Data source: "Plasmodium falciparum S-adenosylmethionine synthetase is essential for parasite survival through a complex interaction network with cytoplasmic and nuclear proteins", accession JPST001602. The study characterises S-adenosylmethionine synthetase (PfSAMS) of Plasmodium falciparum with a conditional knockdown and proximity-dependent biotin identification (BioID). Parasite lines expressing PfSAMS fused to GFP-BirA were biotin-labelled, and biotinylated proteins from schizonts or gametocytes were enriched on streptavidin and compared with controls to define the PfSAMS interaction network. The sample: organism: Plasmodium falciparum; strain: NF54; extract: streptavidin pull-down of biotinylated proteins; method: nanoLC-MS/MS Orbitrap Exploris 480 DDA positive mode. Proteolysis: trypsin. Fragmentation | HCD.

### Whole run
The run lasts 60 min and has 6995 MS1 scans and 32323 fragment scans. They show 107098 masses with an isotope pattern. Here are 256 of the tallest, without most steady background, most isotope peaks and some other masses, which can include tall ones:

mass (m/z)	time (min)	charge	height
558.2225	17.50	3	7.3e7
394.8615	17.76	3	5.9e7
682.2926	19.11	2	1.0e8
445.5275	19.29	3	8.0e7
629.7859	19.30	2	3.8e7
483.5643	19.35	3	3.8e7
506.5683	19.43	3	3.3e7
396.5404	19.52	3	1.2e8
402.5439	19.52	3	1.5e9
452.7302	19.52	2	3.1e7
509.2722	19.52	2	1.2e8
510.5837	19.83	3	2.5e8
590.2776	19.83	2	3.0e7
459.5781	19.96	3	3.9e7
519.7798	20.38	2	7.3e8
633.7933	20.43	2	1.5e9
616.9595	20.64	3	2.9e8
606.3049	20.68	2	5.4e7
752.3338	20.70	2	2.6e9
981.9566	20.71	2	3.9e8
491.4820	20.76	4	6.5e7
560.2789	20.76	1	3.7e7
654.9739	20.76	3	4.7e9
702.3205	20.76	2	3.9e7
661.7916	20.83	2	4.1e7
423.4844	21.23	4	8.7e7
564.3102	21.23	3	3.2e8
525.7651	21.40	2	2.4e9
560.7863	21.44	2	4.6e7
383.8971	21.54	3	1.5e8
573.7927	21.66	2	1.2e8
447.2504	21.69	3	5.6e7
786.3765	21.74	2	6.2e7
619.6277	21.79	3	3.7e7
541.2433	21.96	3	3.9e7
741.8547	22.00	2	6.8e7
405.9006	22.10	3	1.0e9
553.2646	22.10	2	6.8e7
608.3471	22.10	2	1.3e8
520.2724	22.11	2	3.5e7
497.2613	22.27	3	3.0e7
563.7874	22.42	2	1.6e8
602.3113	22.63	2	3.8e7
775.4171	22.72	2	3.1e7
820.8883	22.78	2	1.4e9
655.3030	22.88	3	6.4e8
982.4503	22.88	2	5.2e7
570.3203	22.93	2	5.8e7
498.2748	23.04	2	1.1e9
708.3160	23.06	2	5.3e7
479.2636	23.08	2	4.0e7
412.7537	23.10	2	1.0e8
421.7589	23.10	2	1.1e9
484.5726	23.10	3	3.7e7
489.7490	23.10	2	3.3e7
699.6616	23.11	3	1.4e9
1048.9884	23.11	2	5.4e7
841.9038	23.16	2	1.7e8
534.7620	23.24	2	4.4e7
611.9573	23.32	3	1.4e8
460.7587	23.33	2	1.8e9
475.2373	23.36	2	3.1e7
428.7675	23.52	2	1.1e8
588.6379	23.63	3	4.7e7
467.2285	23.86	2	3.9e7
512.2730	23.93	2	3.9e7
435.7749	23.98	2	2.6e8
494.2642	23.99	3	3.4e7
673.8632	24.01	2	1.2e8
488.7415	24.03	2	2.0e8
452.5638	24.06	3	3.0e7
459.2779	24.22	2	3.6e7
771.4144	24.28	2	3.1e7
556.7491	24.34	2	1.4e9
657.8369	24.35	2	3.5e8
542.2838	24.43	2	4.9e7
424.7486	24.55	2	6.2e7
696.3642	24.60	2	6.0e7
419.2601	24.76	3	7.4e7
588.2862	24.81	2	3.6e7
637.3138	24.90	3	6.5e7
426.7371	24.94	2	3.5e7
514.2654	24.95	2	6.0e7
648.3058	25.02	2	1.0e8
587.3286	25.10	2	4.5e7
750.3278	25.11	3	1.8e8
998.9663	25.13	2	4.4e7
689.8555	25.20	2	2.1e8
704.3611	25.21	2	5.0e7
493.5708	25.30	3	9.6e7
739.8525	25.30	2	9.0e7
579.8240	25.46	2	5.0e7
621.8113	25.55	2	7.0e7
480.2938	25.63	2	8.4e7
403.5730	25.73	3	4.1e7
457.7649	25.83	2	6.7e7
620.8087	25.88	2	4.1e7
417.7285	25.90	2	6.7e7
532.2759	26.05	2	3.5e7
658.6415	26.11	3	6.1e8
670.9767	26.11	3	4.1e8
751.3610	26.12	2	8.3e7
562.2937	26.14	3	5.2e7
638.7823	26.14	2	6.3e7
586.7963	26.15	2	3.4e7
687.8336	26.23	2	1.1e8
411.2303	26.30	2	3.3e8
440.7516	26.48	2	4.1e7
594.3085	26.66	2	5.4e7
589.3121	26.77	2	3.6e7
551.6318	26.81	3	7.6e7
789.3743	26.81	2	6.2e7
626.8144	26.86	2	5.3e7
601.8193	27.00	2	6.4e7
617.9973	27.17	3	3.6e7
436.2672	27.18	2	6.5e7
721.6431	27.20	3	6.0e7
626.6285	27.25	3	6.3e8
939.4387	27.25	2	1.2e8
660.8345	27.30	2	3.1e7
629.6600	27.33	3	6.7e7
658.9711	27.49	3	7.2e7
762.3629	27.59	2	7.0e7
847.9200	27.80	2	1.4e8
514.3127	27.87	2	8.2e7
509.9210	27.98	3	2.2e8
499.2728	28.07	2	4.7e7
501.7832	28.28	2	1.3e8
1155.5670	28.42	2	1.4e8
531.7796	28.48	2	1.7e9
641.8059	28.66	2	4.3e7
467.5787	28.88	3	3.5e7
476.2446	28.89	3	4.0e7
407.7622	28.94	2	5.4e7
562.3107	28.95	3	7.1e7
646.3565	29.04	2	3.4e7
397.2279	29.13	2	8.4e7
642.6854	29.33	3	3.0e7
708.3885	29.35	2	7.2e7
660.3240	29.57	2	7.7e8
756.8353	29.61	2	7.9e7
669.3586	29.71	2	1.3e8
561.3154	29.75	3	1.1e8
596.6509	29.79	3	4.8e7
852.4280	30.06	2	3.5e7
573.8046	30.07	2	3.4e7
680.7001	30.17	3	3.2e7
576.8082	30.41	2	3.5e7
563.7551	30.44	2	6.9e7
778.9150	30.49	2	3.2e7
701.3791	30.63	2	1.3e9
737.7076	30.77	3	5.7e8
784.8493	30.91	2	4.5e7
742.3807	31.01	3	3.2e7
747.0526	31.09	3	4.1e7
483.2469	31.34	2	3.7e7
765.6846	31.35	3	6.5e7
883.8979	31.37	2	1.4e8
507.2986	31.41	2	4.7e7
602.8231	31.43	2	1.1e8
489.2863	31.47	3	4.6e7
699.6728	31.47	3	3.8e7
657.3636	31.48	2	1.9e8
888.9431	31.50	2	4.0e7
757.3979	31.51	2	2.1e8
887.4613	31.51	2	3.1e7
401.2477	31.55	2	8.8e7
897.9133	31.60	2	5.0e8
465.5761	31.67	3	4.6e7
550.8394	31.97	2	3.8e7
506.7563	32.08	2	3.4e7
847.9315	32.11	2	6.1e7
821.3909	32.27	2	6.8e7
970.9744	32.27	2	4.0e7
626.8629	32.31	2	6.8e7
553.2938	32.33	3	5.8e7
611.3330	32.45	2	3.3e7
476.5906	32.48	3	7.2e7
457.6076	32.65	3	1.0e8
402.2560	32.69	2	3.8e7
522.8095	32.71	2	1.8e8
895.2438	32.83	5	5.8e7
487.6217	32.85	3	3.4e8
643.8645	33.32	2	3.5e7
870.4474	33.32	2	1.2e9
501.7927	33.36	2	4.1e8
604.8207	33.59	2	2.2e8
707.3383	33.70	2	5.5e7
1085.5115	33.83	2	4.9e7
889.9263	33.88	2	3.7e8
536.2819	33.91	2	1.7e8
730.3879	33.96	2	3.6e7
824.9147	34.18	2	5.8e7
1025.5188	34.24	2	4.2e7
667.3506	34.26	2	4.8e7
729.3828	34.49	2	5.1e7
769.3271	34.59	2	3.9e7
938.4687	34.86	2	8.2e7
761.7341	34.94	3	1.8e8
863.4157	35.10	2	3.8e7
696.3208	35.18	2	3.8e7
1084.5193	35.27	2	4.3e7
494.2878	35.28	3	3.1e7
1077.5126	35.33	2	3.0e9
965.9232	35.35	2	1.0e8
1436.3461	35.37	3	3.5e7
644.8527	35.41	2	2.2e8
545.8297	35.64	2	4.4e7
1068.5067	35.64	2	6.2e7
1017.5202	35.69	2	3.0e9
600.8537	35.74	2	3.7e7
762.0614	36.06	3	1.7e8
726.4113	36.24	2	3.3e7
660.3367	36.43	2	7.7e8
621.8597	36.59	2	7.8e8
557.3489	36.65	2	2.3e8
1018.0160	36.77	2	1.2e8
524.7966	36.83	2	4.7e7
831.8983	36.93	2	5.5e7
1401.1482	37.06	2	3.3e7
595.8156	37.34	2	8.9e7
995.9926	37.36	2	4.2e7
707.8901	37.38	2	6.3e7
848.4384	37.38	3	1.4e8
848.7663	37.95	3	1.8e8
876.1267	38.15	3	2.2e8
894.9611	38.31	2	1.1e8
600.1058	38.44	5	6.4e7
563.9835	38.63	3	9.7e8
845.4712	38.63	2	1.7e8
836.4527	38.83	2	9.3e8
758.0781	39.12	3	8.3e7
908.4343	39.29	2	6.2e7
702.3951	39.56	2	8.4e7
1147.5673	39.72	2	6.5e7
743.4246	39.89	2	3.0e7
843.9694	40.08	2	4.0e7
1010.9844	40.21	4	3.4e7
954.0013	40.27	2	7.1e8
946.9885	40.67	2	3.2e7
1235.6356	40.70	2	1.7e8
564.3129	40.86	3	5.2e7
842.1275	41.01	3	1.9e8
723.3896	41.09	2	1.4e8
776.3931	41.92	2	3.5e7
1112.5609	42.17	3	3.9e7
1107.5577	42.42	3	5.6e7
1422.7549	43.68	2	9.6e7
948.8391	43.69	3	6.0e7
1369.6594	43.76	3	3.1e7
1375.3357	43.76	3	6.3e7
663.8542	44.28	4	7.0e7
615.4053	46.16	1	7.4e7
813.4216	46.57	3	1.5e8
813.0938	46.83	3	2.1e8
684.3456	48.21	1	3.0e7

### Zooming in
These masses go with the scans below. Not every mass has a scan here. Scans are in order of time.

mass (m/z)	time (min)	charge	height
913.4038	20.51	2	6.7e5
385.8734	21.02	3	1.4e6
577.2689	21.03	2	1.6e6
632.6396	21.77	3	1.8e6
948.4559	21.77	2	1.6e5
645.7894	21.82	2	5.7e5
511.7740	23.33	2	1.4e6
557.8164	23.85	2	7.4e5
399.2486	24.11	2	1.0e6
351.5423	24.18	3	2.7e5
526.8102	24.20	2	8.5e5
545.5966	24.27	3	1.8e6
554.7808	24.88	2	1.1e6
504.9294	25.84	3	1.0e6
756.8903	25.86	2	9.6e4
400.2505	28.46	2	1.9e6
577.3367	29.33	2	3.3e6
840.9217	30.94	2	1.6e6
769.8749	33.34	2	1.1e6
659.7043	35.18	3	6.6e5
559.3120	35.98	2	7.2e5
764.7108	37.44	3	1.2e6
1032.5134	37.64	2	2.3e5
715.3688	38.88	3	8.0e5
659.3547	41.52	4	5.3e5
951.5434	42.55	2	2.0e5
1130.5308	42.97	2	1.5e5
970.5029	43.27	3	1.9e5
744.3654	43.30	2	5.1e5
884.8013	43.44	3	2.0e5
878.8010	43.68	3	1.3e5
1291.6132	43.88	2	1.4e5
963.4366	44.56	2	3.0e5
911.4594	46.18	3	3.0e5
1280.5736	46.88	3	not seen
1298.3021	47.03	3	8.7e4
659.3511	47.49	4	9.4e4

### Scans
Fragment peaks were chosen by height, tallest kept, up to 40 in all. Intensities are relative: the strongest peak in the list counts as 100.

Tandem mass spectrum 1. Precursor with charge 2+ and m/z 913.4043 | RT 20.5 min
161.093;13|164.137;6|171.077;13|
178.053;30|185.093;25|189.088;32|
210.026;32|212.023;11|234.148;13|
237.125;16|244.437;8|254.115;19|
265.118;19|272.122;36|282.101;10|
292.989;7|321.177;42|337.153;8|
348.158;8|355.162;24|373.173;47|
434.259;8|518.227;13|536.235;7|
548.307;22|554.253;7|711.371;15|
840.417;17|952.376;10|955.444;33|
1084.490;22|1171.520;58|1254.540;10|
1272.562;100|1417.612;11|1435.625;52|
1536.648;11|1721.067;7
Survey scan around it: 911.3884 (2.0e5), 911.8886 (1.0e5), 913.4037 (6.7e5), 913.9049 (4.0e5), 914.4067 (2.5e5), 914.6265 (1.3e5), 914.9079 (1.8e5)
Fragment matches: 234.148 is y2 | 321.177 is y3 | 434.259 is y4 | 548.307 is y5 | 711.371 is y6 | 840.417 is y7 | 955.444 is y8 | 1084.490 is y9 | 1171.520 is y10 | 1272.562 is y11 | 1435.625 is y12 | 1536.648 is y13 | 189.088 is b2 | 554.253 is b5 | 1254.540 is y11-H2O | 1417.612 is y12-H2O | 171.077 is b2-H2O | 272.122 is b3-H2O | 373.173 is b4-H2O | 536.235 is b5-H2O | 161.093 is a2 | 237.125 is int TY-CO | 265.118 is int TY
Match: STTTYTSEDEYNISSK (confidence 99%)

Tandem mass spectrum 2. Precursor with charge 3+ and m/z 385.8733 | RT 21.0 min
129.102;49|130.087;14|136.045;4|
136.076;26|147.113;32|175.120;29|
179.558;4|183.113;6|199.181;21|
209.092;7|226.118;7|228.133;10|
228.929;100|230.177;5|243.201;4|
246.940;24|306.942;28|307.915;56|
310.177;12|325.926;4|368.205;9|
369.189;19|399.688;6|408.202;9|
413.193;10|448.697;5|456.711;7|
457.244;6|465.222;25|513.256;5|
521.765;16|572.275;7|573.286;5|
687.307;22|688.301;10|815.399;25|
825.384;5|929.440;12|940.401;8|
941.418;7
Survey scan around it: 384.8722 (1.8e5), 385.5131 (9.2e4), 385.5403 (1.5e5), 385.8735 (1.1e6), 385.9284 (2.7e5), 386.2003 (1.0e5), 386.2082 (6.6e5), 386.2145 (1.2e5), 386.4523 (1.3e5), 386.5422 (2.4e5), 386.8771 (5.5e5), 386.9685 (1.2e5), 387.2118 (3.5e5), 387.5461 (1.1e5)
Fragment matches: 147.113 is y1 | 310.177 is y2 | 457.244 is y3 | 572.275 is y4 | 687.307 is y5 | 815.399 is y6 | 408.202 is y6^2 | 929.440 is y7 | 465.222 is y7^2 | 521.765 is y8^2 | 129.102 is y1-H2O | 130.087 is y1-NH3 | 399.688 is y6-NH3^2 | 456.711 is y7-NH3^2 | 513.256 is y8-NH3^2 | 199.181 is a2 | 136.076 is imm Y
Match: ILNKDDFYK (confidence 99%)

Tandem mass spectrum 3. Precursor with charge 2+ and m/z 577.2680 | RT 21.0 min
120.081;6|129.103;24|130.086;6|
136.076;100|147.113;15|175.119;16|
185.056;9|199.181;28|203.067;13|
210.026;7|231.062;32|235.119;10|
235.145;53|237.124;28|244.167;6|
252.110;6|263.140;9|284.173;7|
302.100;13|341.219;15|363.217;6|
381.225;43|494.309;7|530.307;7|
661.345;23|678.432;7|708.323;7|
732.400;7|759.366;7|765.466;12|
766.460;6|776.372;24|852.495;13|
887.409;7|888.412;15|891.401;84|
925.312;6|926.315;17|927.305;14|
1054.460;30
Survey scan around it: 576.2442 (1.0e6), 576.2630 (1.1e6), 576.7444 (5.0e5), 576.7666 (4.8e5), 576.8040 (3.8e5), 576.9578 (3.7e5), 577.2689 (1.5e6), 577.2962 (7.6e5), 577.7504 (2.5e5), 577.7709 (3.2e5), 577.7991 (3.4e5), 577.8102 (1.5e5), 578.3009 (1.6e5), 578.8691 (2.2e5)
Fragment matches: 175.119 is y1 | 530.307 is y4 | 661.345 is y5 | 776.372 is y6 | 891.401 is y7 | 1054.460 is y8 | 263.140 is b2 | 235.145 is a2 | 203.067 is int DD-CO | 231.062 is int DD | 136.076 is imm Y
Match: VYDDMNLQR (confidence 99%)

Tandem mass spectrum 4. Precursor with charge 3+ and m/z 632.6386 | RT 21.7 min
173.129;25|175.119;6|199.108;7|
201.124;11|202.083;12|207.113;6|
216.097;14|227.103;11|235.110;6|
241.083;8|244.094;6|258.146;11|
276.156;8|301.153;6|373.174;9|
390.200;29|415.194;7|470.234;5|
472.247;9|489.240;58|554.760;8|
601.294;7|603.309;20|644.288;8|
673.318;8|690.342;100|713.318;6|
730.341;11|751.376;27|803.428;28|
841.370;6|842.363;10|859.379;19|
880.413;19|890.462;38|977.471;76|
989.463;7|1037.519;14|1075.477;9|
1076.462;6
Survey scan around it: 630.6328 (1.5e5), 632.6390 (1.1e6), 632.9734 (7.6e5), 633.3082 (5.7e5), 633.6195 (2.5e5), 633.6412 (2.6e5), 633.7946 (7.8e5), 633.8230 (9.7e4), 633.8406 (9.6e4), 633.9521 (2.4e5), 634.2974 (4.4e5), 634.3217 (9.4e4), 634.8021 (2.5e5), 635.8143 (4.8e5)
Fragment matches: 276.156 is y2 | 390.200 is y3 | 603.309 is y5 | 690.342 is y6 | 803.428 is y7 | 890.462 is y8 | 1037.519 is y9 | 216.097 is b2 | 472.247 is b4 | 601.294 is b5 | 301.153 is b5^2 | 730.341 is b6 | 859.379 is b7 | 258.146 is y2-H2O | 373.174 is y3-NH3 | 673.318 is y6-NH3 | 713.318 is b6-NH3 | 841.370 is b7-H2O | 842.363 is b7-NH3 | 1075.477 is b9-H2O | 1076.462 is b9-NH3 | 173.129 is int SI-CO | 201.124 is int SI | 202.083 is int SN | 207.113 is int FS-CO | 235.110 is int FS | 244.094 is int NE | 415.194 is int SNVN
Match: TNKQEEEFSISNVNEK (confidence 99%)

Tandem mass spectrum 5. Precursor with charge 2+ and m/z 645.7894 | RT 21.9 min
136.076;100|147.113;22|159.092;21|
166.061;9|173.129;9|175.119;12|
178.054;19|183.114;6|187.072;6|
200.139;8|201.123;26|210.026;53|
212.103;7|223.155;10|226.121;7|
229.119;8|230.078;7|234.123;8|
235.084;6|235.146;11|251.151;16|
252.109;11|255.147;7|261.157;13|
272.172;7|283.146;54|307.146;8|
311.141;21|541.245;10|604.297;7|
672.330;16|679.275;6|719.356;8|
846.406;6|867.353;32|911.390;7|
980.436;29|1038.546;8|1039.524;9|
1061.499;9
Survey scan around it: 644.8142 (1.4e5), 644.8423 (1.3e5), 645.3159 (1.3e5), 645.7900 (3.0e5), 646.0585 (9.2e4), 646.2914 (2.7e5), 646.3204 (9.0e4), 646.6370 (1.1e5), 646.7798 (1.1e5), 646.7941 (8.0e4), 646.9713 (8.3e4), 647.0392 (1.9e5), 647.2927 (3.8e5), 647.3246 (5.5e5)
Fragment matches: 147.113 is y1 | 261.157 is y2 | 679.275 is y5 | 867.353 is y7 | 980.436 is y8 | 311.141 is b2 | 283.146 is a2 | 173.129 is int IS-CO | 183.114 is int IS-H2O | 201.123 is int IS | 136.076 is imm Y
Match: YFISTC(+57.02)EENK (confidence 99%)

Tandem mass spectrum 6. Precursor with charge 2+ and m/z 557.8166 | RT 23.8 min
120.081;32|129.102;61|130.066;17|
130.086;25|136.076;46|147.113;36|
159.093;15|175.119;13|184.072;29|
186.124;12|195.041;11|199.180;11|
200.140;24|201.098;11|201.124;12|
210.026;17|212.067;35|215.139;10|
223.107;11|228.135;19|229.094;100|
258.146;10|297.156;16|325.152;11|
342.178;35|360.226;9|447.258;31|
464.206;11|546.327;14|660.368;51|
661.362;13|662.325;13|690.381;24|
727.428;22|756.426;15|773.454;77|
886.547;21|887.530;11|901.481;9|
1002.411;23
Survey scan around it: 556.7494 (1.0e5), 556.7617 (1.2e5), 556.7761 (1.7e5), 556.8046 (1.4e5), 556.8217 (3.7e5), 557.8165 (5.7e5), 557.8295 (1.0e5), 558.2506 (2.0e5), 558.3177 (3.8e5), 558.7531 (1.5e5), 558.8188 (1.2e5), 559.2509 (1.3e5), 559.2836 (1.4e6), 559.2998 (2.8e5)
Fragment matches: 147.113 is y1 | 360.226 is y3 | 447.258 is y4 | 546.327 is y5 | 660.368 is y6 | 773.454 is y7 | 886.547 is y8 | 229.094 is b2 | 342.178 is b3 | 129.102 is y1-H2O | 130.086 is y1-NH3 | 756.426 is y7-NH3 | 212.067 is b2-NH3 | 325.152 is b3-NH3 | 201.098 is a2 | 200.140 is int NI-CO | 228.135 is int NI
Match: NNIINVSNVK (confidence 99%)

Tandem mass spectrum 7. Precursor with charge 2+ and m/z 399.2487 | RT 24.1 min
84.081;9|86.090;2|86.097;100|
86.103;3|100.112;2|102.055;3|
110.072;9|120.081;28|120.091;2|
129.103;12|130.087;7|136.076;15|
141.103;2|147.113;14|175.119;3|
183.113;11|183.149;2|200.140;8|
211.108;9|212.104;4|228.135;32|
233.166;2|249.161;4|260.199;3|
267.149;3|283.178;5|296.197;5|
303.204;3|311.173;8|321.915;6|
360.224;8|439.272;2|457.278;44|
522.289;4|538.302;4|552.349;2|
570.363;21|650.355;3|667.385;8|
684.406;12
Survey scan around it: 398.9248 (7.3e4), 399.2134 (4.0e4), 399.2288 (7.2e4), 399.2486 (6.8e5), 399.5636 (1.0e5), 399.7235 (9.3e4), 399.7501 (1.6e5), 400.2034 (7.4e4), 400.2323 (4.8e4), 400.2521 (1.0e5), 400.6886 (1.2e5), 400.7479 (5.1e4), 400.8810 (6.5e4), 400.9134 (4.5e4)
Fragment matches: 147.113 is y1 | 303.204 is y3 | 360.224 is y4 | 457.278 is y5 | 570.363 is y6 | 684.406 is y7 | 228.135 is b2 | 129.103 is y1-H2O | 130.087 is y1-NH3 | 667.385 is y7-NH3 | 211.108 is b2-NH3 | 200.140 is a2 | 212.104 is int PGG | 311.173 is int PGGV | 84.081 is imm K-NH3 | 86.097 is imm L/I
Match: LNLPGGVK (confidence 99%)

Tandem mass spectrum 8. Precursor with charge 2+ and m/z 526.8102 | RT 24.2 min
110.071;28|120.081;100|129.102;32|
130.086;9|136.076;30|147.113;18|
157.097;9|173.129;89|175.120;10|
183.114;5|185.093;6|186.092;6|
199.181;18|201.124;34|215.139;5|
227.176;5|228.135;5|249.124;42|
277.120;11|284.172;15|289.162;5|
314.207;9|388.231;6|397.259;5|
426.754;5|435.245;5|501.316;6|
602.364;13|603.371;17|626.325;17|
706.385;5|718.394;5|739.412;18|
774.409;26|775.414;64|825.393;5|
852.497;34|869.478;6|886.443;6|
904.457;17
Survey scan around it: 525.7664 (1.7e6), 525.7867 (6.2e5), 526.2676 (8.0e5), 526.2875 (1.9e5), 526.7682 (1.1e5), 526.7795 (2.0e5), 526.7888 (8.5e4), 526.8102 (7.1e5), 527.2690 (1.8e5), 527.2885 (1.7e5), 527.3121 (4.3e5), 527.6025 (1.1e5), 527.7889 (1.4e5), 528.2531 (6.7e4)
Fragment matches: 147.113 is y1 | 284.172 is y2 | 397.259 is y3 | 626.325 is y5 | 739.412 is y6 | 852.497 is y7 | 426.754 is y7^2 | 201.124 is b2 | 314.207 is b3 | 129.102 is y1-H2O | 130.086 is y1-NH3 | 183.114 is b2-H2O | 173.129 is a2 | 110.071 is imm H
Match: SILINDLHK (confidence 99%)

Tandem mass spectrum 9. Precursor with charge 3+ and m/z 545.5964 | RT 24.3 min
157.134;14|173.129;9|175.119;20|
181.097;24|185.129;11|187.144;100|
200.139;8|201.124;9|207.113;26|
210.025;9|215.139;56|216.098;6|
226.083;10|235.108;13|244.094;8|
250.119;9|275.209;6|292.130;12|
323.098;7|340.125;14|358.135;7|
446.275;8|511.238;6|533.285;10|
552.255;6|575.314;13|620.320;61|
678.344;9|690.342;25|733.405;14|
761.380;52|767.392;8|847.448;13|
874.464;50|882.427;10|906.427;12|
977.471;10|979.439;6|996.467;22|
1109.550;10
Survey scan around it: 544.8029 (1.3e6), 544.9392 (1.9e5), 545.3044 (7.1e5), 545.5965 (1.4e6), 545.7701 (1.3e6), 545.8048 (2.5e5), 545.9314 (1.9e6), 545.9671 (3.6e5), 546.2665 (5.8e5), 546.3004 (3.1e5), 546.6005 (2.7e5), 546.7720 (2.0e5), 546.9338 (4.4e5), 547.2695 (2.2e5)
Fragment matches: 275.209 is y2 | 767.392 is y6 | 882.427 is y7 | 996.467 is y8 | 1109.550 is y9 | 292.130 is b2 | 979.439 is y8-NH3
Match: YQSFINDDETFKK (confidence 90%)
Likely interfering peptide: ENNISNLMR/2 at m/z 545.77, with 175.119 is y1 | 244.094 is b2 | 358.135 is b3 | 533.285 is y4 | 620.320 is y5 | 733.405 is y6 | 847.448 is y7

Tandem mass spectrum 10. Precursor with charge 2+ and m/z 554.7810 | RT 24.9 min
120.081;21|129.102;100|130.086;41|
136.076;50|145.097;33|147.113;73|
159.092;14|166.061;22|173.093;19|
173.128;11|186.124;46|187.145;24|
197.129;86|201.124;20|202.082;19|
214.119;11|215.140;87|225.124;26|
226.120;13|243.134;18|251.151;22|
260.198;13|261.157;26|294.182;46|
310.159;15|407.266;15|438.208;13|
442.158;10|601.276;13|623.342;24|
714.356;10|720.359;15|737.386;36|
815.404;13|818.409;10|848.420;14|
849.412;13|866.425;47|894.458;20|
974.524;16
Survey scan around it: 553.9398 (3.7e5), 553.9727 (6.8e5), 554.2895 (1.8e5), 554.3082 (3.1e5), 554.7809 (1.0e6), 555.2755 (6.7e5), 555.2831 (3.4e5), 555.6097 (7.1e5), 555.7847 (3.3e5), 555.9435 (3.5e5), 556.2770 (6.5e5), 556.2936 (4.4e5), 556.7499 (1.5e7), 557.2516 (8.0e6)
Fragment matches: 147.113 is y1 | 294.182 is y2 | 407.266 is y3 | 623.342 is y5 | 737.386 is y6 | 866.425 is y7 | 243.134 is b2 | 129.102 is y1-H2O | 130.086 is y1-NH3 | 720.359 is y6-NH3 | 848.420 is y7-H2O | 225.124 is b2-H2O | 215.140 is a2 | 202.082 is int NS | 120.081 is imm F
Match: ELENSEIFK (confidence 99%)

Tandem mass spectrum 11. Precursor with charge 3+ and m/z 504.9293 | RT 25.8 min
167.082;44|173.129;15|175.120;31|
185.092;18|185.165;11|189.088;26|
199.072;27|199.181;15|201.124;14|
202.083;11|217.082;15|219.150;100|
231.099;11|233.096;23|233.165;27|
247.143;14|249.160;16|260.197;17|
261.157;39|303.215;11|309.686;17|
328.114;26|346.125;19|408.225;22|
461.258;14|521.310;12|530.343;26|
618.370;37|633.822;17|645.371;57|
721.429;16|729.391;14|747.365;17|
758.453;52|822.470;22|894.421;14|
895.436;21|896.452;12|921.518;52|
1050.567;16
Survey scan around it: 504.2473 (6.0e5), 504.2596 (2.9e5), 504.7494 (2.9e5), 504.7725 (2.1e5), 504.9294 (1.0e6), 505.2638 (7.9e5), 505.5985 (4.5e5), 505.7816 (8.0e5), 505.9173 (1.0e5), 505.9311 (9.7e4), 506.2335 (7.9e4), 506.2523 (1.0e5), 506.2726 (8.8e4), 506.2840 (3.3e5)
Fragment matches: 175.120 is y1 | 303.215 is y2 | 530.343 is y4 | 645.371 is y5 | 758.453 is y6 | 921.518 is y7 | 461.258 is y7^2 | 1050.567 is y8 | 633.822 is y10^2 | 247.143 is b2 | 219.150 is a2 | 189.088 is int DT-CO | 199.072 is int DT-H2O | 217.082 is int DT | 231.099 is int TE | 328.114 is int DTE-H2O | 346.125 is int DTE
Match: FVDTEYIDNIKR (confidence 99%)

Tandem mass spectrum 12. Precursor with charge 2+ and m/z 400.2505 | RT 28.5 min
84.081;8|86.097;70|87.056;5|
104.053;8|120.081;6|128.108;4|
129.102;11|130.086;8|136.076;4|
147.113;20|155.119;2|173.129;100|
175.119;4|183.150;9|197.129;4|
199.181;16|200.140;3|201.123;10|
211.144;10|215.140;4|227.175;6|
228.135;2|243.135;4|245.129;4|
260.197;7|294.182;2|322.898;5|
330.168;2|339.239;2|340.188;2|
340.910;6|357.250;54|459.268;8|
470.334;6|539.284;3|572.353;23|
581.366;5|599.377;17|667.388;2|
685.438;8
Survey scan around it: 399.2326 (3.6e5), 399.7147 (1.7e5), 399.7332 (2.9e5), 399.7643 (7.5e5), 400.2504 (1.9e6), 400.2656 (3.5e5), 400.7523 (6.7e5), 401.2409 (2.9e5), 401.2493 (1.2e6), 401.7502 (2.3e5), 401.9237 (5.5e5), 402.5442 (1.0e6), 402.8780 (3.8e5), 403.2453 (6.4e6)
Fragment matches: 147.113 is y1 | 260.197 is y2 | 357.250 is y3 | 470.334 is y4 | 599.377 is y5 | 201.123 is b2 | 330.168 is b3 | 129.102 is y1-H2O | 130.086 is y1-NH3 | 339.239 is y3-H2O | 581.366 is y5-H2O | 173.129 is a2 | 183.150 is int IP-CO | 211.144 is int IP | 215.140 is int IE-CO | 243.135 is int IE | 340.188 is int EIP | 84.081 is imm K-NH3 | 86.097 is imm L/I
Match: SIEIPLK (confidence 98%)

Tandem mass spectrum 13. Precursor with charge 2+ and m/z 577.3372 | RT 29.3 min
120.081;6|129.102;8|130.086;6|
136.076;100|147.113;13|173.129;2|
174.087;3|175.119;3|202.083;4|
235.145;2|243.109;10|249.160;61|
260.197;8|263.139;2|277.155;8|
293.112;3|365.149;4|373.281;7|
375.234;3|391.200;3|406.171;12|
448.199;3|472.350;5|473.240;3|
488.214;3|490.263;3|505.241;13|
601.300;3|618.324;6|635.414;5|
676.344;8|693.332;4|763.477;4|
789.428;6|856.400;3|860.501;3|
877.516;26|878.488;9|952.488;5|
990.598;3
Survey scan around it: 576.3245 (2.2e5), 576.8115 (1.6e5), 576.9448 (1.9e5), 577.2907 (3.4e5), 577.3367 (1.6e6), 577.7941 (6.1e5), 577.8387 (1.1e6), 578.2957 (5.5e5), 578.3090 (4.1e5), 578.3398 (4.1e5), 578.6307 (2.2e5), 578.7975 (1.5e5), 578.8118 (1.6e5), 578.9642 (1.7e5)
Fragment matches: 147.113 is y1 | 260.197 is y2 | 373.281 is y3 | 472.350 is y4 | 635.414 is y5 | 763.477 is y6 | 877.516 is y7 | 990.598 is y8 | 277.155 is b2 | 391.200 is b3 | 129.102 is y1-H2O | 130.086 is y1-NH3 | 249.160 is a2 | 235.145 is int YV-CO | 243.109 is int NQ | 263.139 is int YV | 406.171 is int NQY | 505.241 is int NQYV | 136.076 is imm Y
Match: YINQYVIIK (confidence 99%)

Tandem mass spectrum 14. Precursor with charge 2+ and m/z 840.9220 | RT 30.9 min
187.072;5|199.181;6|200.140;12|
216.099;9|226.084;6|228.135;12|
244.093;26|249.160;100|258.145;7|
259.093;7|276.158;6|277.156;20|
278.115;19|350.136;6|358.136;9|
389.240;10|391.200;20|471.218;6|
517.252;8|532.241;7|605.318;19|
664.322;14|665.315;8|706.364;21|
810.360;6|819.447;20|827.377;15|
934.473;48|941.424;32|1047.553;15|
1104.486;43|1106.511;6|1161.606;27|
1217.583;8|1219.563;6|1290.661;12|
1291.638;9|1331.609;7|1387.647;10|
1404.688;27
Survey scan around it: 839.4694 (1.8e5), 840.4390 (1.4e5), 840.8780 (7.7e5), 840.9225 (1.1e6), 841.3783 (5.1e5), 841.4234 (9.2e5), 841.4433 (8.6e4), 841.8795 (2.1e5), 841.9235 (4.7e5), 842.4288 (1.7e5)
Fragment matches: 276.158 is y2 | 389.240 is y3 | 605.318 is y5 | 706.364 is y6 | 819.447 is y7 | 934.473 is y8 | 1047.553 is y9 | 1161.606 is y10 | 1290.661 is y11 | 1404.688 is y12 | 277.156 is b2 | 391.200 is b3 | 258.145 is y2-H2O | 249.160 is a2 | 200.140 is int IN-CO | 216.099 is int NE-CO | 226.084 is int NE-H2O | 228.135 is int IN | 244.093 is int NE | 358.136 is int NEN | 471.218 is int INEN
Match: YINENIDLTSELEK (confidence 99%)
Likely interfering peptide: GEYNLYNYFNNNR/2 at m/z 840.88, with 187.072 is b2 | 350.136 is b3 | 517.252 is y4 | 664.322 is y5 | 827.377 is y6 | 941.424 is y7 | 1104.486 is y8 | 1331.609 is y10

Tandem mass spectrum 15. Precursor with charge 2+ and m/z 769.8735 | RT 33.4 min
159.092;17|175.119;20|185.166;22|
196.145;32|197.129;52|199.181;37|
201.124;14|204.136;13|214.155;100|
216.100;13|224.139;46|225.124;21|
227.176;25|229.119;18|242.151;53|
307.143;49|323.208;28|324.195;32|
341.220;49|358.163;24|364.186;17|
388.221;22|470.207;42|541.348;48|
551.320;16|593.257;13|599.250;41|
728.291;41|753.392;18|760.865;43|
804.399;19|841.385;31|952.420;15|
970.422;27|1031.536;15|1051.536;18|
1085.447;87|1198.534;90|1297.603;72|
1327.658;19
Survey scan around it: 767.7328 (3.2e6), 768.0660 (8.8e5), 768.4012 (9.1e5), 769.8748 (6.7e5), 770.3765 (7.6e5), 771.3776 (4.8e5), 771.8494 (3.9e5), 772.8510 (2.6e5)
Fragment matches: 307.143 is y2 | 470.207 is y3 | 599.250 is y4 | 728.291 is y5 | 841.385 is y6 | 970.422 is y7 | 1085.447 is y8 | 1198.534 is y9 | 1297.603 is y10 | 242.151 is b2 | 341.220 is b3 | 952.420 is y7-H2O | 224.139 is b2-H2O | 225.124 is b2-NH3 | 323.208 is b3-H2O | 324.195 is b3-NH3 | 551.320 is b5-H2O | 1051.536 is b9-H2O | 214.155 is a2 | 760.865 is parent-H2O^2 | 201.124 is int LD-CO | 229.119 is int LD | 358.163 is int LDE
Match: QLVLDELEEYC(+57.02)K (confidence 99%)

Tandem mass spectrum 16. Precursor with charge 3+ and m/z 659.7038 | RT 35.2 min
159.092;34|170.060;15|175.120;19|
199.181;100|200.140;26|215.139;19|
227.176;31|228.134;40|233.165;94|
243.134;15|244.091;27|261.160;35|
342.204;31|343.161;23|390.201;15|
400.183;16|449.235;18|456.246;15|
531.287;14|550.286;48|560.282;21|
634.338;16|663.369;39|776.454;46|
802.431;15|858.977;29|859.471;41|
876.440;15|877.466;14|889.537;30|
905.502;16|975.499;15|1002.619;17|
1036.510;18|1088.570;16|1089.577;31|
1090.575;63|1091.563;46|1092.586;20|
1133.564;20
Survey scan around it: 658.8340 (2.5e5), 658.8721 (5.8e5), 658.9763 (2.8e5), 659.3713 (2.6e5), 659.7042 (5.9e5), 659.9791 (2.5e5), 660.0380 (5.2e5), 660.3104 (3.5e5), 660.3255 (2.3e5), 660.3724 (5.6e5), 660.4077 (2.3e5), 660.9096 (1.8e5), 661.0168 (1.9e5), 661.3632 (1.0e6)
Fragment matches: 449.235 is y5 | 550.286 is y6 | 663.369 is y7 | 776.454 is y8 | 889.537 is y9 | 1002.619 is y10 | 802.431 is y15^2 | 858.977 is y16^2 | 261.160 is b2 | 1088.570 is b9 | 233.165 is a2 | 343.161 is int LND | 456.246 is int ILND
Match: FILNDEDKIILITSGGTK (confidence 90%)

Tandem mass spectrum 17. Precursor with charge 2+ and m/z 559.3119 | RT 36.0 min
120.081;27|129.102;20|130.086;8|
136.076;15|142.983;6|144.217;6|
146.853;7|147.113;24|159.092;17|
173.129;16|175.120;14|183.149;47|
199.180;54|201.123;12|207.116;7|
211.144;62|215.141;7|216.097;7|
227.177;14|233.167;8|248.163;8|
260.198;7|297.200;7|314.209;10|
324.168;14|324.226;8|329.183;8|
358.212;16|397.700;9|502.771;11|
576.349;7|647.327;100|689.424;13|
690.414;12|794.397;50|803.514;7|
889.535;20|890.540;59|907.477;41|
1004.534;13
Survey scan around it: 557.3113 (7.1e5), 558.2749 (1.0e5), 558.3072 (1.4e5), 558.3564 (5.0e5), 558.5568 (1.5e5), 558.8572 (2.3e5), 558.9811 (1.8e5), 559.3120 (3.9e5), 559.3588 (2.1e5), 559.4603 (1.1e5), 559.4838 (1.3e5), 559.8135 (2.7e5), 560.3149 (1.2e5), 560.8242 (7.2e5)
Fragment matches: 175.120 is y1 | 647.327 is y5 | 324.168 is y5^2 | 794.397 is y6 | 397.700 is y6^2 | 907.477 is y7 | 1004.534 is y8 | 502.771 is y8^2 | 211.144 is b2 | 324.226 is b3 | 183.149 is a2 | 358.212 is int PLF | 120.081 is imm F
Match: LPLFPNFNR (confidence 98%)

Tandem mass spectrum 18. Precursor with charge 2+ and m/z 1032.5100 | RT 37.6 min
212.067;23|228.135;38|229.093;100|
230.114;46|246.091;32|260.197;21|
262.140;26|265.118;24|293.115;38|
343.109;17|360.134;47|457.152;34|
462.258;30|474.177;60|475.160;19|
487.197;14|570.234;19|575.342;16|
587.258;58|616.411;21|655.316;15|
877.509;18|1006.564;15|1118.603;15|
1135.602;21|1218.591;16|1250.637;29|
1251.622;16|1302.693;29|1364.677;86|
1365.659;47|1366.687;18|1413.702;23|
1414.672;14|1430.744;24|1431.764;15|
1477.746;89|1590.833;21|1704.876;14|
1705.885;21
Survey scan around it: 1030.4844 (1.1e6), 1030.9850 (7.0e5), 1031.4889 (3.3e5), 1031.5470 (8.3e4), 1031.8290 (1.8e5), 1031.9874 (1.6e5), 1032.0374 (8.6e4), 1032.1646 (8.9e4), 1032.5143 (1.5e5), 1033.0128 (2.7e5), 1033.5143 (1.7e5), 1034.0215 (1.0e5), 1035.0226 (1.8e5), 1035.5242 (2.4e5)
Fragment matches: 260.197 is y2 | 616.411 is y6 | 877.509 is y8 | 1006.564 is y9 | 1135.602 is y10 | 1250.637 is y11 | 1364.677 is y12 | 1477.746 is y13 | 1590.833 is y14 | 1704.876 is y15 | 229.093 is b2 | 360.134 is b3 | 474.177 is b4 | 587.258 is b5 | 212.067 is b2-NH3 | 343.109 is b3-NH3 | 457.152 is b4-NH3 | 570.234 is b5-NH3 | 228.135 is int NI | 246.091 is int NM | 1705.885 is y15 iso1
Match: NNMNILNDEENFSGLVIK (confidence 99%)

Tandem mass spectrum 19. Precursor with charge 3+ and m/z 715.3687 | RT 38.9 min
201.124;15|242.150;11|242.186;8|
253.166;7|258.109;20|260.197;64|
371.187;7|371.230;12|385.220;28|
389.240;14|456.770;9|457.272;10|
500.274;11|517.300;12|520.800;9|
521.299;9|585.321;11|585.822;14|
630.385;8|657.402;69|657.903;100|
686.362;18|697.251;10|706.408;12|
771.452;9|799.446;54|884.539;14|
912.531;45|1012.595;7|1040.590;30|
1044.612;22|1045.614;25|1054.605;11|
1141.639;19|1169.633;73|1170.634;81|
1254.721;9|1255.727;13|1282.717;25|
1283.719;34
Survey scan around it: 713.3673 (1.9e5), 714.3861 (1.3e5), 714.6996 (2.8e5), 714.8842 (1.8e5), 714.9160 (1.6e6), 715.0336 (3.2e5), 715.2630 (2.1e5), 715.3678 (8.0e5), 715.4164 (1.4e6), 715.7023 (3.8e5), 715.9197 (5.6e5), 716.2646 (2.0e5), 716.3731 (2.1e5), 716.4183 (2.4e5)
Fragment matches: 686.362 is y5 | 799.446 is y6 | 500.274 is b4
Match: EIEKENILDNFINVYYK (confidence 60%)

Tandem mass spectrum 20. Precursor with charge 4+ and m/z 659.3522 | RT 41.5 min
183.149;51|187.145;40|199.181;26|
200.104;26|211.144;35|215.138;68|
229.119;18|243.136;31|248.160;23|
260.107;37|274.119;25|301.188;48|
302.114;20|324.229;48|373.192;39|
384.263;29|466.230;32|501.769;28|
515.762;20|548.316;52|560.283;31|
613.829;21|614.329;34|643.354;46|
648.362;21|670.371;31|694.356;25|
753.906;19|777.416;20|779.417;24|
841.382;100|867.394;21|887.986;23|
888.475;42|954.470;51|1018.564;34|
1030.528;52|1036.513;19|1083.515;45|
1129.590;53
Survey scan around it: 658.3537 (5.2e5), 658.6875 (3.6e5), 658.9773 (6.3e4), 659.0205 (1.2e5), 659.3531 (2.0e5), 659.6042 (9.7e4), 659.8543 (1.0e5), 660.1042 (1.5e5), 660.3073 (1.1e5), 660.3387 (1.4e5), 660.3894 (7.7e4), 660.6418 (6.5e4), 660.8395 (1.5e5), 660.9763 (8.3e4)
Fragment matches: 841.382 is y8 | 954.470 is y9 | 1083.515 is y10 | 466.230 is b9^2 | 1030.528 is b10 | 515.762 is b10^2 | 1129.590 is b11 | 613.829 is b12^2 | 670.371 is b13^2 | 324.229 is int PIL
Match: SKGEELFT(-18.01)GVVPILVELDGDVNGHK (confidence 10%) / S(-18.01)KGEELFTGVVPILVELDGDVNGHK (confidence 10%) / SKGE(-18.01)ELFTGVVPILVELDGDVNGHK (confidence 10%) / SKGEE(-18.01)LFTGVVPILVELDGDVNGHK (confidence 10%)

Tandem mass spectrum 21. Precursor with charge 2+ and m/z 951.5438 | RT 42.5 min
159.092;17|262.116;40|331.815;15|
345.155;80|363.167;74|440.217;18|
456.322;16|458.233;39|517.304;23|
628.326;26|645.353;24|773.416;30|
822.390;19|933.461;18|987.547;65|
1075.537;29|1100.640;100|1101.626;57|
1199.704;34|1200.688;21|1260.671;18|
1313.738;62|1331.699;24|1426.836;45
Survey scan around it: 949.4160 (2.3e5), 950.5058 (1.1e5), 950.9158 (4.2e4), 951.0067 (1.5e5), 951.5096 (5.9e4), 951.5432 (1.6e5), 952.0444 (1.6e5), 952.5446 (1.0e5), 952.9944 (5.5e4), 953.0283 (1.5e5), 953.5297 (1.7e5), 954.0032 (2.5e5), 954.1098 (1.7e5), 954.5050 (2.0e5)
Fragment matches: 517.304 is y5 | 645.353 is y6 | 773.416 is y7 | 987.547 is y9 | 1100.640 is y10 | 1199.704 is y11 | 1313.738 is y12 | 1426.836 is y13 | 262.116 is b2 | 363.167 is b3 | 628.326 is y6-NH3 | 345.155 is b3-H2O | 458.233 is b4-H2O
Match: FNTILNVITIQQAALDK (confidence 99%)

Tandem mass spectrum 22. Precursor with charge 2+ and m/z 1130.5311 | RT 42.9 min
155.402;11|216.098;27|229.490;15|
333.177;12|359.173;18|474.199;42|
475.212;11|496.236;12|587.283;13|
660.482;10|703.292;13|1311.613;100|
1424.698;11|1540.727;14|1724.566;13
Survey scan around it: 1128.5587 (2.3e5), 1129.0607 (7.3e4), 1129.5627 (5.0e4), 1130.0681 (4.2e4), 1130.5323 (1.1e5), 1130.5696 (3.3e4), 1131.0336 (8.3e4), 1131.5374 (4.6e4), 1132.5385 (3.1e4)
Fragment matches: 333.177 is y3 | 496.236 is y4 | 1311.613 is y11 | 1424.698 is y12 | 216.098 is b2 | 359.173 is int PFN | 474.199 is int PFND | 587.283 is int PFNDI | 703.292 is int PLDDDF
Match: NTFPFNDIPLDDDFIYGEK (confidence 90%)

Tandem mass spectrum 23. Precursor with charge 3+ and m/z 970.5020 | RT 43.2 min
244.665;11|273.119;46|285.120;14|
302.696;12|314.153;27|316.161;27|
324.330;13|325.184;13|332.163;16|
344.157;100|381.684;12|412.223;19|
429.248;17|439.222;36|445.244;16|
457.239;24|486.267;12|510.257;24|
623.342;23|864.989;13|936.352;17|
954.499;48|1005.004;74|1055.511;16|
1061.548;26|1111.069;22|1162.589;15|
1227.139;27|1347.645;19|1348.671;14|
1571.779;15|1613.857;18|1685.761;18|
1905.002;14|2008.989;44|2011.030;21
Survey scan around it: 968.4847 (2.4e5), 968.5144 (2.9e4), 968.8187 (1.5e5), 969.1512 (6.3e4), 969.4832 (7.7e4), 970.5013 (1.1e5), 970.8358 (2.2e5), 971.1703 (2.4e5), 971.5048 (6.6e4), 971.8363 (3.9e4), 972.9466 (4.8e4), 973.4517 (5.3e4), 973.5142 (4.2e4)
Fragment matches: 439.222 is y3 | 510.257 is y4 | 623.342 is y5 | 954.499 is y8 | 1347.645 is y11 | 1685.761 is y14 | 2008.989 is y17 | 1005.004 is y17^2 | 1061.548 is y18^2 | 1111.069 is y19^2 | 1227.139 is y21^2 | 273.119 is b3 | 344.157 is b4 | 457.239 is b5 | 316.161 is a4 | 429.248 is a5 | 314.153 is int MTV-H2O | 332.163 is int MTV | 445.244 is int PYAL
Match: SANAIMTVIPLLNSHTYEPYALAYEK (confidence 90%)

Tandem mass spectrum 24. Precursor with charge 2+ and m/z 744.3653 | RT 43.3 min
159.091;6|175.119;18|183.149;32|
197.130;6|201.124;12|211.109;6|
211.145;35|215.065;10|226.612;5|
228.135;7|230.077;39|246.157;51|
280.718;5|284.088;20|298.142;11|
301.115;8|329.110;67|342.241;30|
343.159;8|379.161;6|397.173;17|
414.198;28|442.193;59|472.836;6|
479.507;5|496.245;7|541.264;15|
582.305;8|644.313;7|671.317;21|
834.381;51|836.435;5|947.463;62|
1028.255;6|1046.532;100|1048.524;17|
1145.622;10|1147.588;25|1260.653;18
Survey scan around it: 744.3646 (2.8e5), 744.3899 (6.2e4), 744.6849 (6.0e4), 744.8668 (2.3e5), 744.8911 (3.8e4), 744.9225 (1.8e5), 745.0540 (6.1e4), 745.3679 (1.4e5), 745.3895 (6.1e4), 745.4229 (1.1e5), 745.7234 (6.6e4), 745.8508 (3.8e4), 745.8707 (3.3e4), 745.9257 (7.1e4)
Fragment matches: 175.119 is y1 | 246.157 is y2 | 671.317 is y5 | 834.381 is y6 | 947.463 is y7 | 1046.532 is y8 | 215.065 is b2 | 329.110 is b3 | 442.193 is b4 | 541.264 is b5 | 301.115 is a3 | 414.198 is a4 | 228.135 is int NI | 230.077 is int DN | 343.159 is int DNI
Match: (+42.01)-GDNIVLYYFDAR (confidence 99%)

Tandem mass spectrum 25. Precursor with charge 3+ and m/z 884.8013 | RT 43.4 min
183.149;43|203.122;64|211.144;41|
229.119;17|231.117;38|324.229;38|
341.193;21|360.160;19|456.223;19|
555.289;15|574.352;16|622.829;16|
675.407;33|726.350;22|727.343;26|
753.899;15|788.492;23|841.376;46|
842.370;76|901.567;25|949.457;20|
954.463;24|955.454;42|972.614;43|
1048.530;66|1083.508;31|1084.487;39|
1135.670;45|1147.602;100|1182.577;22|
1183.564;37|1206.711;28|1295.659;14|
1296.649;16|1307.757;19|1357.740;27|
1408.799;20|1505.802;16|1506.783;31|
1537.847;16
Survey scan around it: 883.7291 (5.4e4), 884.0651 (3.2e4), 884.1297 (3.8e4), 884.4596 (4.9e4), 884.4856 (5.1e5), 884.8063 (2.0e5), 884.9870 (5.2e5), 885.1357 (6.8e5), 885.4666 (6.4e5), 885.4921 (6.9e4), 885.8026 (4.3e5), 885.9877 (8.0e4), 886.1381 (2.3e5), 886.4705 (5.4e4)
Fragment matches: 341.193 is y3 | 726.350 is y7 | 841.376 is y8 | 954.463 is y9 | 1083.508 is y10 | 1182.577 is y11 | 1295.659 is y12 | 1505.802 is y14 | 949.457 is b9 | 1048.530 is b10 | 1147.602 is b11 | 622.829 is b12^2 | 1357.740 is b13 | 324.229 is int PIL
Match: SKGEELFTGVVPILVELDGDVNGHK (confidence 90%)
Likely interfering peptide: MVETTAYALLTSLNLK/2 at m/z 884.49, with 231.117 is b2 | 360.160 is b3 | 574.352 is y5 | 675.407 is y6 | 788.492 is y7 | 901.567 is y8 | 972.614 is y9 | 1135.670 is y10 | 1206.711 is y11 | 1307.757 is y12 | 1408.799 is y13 | 1537.847 is y14

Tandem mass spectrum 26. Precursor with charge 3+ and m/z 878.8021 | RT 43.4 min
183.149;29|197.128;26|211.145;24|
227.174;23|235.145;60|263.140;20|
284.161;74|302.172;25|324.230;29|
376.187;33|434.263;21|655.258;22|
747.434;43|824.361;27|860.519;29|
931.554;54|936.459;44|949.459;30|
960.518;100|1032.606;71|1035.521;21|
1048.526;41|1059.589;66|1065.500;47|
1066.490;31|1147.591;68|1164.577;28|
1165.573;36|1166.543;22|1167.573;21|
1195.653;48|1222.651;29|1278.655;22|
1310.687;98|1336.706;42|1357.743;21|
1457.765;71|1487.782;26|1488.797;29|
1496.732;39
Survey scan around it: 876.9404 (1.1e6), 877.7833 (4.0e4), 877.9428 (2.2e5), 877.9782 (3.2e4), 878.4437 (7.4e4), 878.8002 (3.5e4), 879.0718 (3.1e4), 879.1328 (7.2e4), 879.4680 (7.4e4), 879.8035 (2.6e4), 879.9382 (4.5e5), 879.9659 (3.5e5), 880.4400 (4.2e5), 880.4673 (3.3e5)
Fragment matches: 936.459 is y9 | 1065.500 is y10 | 1164.577 is y11 | 1487.782 is y14 | 949.459 is b9 | 1048.526 is b10 | 1147.591 is b11 | 1357.743 is b13 | 1165.573 is y11 iso1 | 1488.797 is y14 iso1
Match: SKGEELFTGVVPILVELD(-18.01)GDVNGHK (confidence 20%) / SKGEELFTGVVPILVELDGD(-18.01)VNGHK (confidence 20%)

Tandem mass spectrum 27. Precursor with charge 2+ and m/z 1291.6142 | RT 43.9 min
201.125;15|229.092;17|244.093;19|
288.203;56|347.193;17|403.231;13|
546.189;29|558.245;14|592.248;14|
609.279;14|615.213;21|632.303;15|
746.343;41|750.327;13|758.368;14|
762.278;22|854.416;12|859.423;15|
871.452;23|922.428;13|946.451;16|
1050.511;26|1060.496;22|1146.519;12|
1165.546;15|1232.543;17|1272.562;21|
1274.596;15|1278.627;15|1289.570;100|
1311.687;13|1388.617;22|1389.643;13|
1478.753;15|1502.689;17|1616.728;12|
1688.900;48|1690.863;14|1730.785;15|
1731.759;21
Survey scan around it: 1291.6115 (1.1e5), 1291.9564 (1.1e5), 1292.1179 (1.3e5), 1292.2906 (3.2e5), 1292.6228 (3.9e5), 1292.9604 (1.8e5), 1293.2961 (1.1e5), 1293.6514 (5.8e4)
Fragment matches: 347.193 is y3 | 609.279 is y5 | 922.428 is y8 | 1050.511 is y9 | 1165.546 is y10 | 1278.627 is y11 | 1478.753 is y13 | 1688.900 is y15 | 546.189 is b4 | 615.213 is b5-H2O | 762.278 is b6-H2O
Match: (+42.01)-MENESFNPLSLLDKNQAFDAEK (confidence 90%)
Likely interfering peptide: SLISENNIINNVIDESFLQNNNVGGDNSINNDDIR/3 at m/z 1291.96, with 201.125 is b2 | 288.203 is y2 | 403.231 is y3 | 632.303 is y5 | 746.343 is y6 | 758.368 is b7 | 859.423 is y7 | 871.452 is b8 | 1060.496 is y9 | 1232.543 is y11 | 1289.570 is y12 | 1311.687 is b12 | 1502.689 is y14 | 1616.728 is y15

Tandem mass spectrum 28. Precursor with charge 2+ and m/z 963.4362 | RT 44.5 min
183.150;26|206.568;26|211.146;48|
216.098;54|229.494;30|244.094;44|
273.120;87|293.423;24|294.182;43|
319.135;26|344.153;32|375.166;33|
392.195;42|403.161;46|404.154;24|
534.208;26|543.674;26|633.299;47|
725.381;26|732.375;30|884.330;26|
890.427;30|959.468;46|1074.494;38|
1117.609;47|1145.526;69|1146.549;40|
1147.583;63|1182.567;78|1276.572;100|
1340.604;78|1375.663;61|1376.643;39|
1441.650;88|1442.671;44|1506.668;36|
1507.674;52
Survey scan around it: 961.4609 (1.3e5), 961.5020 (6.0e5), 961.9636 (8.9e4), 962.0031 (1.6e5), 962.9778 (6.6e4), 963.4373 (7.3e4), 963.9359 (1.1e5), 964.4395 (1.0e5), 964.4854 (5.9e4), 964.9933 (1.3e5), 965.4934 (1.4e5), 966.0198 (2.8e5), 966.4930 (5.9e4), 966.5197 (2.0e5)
Fragment matches: 294.182 is y2 | 959.468 is y8 | 1074.494 is y9 | 1145.526 is y10 | 1276.572 is y11 | 216.098 is b2 | 273.120 is b3 | 403.161 is b4-NH3 | 534.208 is b5-NH3
Match: TNGFMVMADSFSMNVFK (confidence 99%)

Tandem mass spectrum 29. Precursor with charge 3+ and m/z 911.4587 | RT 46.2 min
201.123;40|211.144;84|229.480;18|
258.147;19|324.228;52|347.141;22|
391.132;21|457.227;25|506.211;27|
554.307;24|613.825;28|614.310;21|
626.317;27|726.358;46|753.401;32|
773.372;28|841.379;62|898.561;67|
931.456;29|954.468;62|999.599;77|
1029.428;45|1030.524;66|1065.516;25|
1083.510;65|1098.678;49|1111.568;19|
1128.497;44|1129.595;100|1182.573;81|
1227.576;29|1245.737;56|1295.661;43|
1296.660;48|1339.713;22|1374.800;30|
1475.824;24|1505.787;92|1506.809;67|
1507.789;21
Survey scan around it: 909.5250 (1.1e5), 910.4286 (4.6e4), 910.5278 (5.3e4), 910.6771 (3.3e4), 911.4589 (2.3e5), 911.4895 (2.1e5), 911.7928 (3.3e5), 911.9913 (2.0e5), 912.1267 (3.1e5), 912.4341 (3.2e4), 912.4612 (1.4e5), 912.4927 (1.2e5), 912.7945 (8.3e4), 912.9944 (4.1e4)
Against scan 25, the neutral mass is about 79.97 Da heavier. Recurring here: scan 25's y7, y8, y9, y10, y11, y12 and y14. Moved by the same mass: that scan's b9 to 1029.428, b10 to 1128.497, b11 to 1227.576.
Fragment matches: 554.307 is y5 | 726.358 is y7 | 841.379 is y8 | 954.468 is y9 | 1083.510 is y10 | 1182.573 is y11 | 1295.661 is y12 | 1505.787 is y14 | 753.401 is y14^2 | 1029.428 is b9 | 1128.497 is b10 | 1227.576 is b11 | 626.317 is b6-H3PO4 | 773.372 is b7-H3PO4 | 931.456 is b9-H3PO4 | 506.211 is b9-H2O^2 | 1030.524 is b10-H3PO4 | 1129.595 is b11-H3PO4 | 613.825 is b12-H3PO4^2 | 1339.713 is b13-H3PO4 | 211.144 is int PI | 258.147 is int TGV | 324.228 is int PIL | 457.227 is int VELD | 1296.660 is y12 iso1
Match: S(+79.97)KGEELFTGVVPILVELDGDVNGHK (confidence 95%)

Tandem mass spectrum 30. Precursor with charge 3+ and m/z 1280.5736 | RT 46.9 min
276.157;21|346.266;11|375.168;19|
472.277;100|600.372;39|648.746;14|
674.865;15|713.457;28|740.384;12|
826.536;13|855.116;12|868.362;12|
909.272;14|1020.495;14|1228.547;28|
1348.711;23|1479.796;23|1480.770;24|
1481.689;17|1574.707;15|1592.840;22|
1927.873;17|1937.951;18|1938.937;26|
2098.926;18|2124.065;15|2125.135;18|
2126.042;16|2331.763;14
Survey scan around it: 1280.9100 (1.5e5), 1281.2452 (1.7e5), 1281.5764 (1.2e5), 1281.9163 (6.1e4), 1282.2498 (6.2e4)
Fragment matches: 276.157 is y2 | 472.277 is y4 | 600.372 is y5 | 713.457 is y6 | 826.536 is y7 | 1348.711 is y11 | 674.865 is y11^2 | 1479.796 is y12 | 740.384 is y12^2 | 1592.840 is y13 | 1937.951 is y16 | 2124.065 is y18 | 375.168 is int PNY
Match: SAPNYC(+57.02)GEFDNAGAMMSVDETLMC(+57.02)SFQILKPVEK (confidence 90%)

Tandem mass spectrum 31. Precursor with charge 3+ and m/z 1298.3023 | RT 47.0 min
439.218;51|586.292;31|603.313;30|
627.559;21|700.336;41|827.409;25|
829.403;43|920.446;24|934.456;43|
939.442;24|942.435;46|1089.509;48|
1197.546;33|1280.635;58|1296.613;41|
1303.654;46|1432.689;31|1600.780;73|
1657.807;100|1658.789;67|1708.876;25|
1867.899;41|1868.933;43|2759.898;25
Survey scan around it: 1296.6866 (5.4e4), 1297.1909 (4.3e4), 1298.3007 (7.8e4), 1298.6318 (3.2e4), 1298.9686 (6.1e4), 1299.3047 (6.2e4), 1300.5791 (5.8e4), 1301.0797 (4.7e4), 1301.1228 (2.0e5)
Fragment matches: 439.218 is y3 | 586.292 is y4 | 700.336 is y5 | 942.435 is y7 | 1089.509 is y8 | 1303.654 is y10 | 1432.689 is y11 | 1600.780 is y13 | 1657.807 is y14 | 829.403 is y14^2 | 1867.899 is y16 | 934.456 is y16^2 | 603.313 is b5 | 1197.546 is b10 | 1296.613 is b11
Match: FLENVTNTYDVIIVDSSDPIGPAETLFNQNFYEK (confidence 90%)

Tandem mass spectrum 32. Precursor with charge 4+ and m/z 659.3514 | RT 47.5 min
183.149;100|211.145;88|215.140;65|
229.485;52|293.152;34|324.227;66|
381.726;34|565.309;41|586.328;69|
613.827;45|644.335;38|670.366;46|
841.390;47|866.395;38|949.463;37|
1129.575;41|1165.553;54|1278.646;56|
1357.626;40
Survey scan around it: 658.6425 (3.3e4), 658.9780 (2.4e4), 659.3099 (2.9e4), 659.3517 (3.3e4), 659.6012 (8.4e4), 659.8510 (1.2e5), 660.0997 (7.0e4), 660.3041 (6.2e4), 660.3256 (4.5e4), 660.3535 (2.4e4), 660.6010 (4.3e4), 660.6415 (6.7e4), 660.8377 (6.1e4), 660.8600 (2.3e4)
Fragment matches: nothing assigned
Match: no confident match

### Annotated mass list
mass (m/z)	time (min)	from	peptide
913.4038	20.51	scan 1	STTTYTSEDEYNISSK
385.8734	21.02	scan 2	ILNKDDFYK
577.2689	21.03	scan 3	VYDDMNLQR
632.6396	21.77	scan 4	TNKQEEEFSISNVNEK
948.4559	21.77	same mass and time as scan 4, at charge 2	TNKQEEEFSISNVNEK
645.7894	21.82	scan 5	YFISTC(+57.02)EENK
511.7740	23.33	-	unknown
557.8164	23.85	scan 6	NNIINVSNVK
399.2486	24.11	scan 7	LNLPGGVK
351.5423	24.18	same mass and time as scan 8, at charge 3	SILINDLHK
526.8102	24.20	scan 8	SILINDLHK
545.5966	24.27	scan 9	YQSFINDDETFKK
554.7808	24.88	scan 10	ELENSEIFK
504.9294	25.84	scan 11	FVDTEYIDNIKR
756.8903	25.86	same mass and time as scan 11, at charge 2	FVDTEYIDNIKR
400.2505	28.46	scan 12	SIEIPLK
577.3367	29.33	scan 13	YINQYVIIK
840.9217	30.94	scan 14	YINENIDLTSELEK
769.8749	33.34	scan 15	QLVLDELEEYC(+57.02)K
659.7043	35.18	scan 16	FILNDEDKIILITSGGTK
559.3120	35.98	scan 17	LPLFPNFNR
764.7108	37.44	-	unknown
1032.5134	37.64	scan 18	NNMNILNDEENFSGLVIK
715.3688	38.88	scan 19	EIEKENILDNFINVYYK (uncertain)
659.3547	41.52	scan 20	SKGEELFT(-18.01)GVVPILVELDGDVNGHK (only a guess)
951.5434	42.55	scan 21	FNTILNVITIQQAALDK
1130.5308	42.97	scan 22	NTFPFNDIPLDDDFIYGEK
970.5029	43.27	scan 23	SANAIMTVIPLLNSHTYEPYALAYEK
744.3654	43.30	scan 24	(+42.01)-GDNIVLYYFDAR
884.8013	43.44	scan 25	SKGEELFTGVVPILVELDGDVNGHK
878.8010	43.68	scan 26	SKGEELFTGVVPILVELD(-18.01)GDVNGHK (only a guess)
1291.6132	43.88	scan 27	(+42.01)-MENESFNPLSLLDKNQAFDAEK
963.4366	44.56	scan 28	TNGFMVMADSFSMNVFK
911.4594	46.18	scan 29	S(+79.97)KGEELFTGVVPILVELDGDVNGHK
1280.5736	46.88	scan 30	SAPNYC(+57.02)GEFDNAGAMMSVDETLMC(+57.02)SFQILKPVEK
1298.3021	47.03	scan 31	FLENVTNTYDVIIVDSSDPIGPAETLFNQNFYEK
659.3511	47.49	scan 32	unknown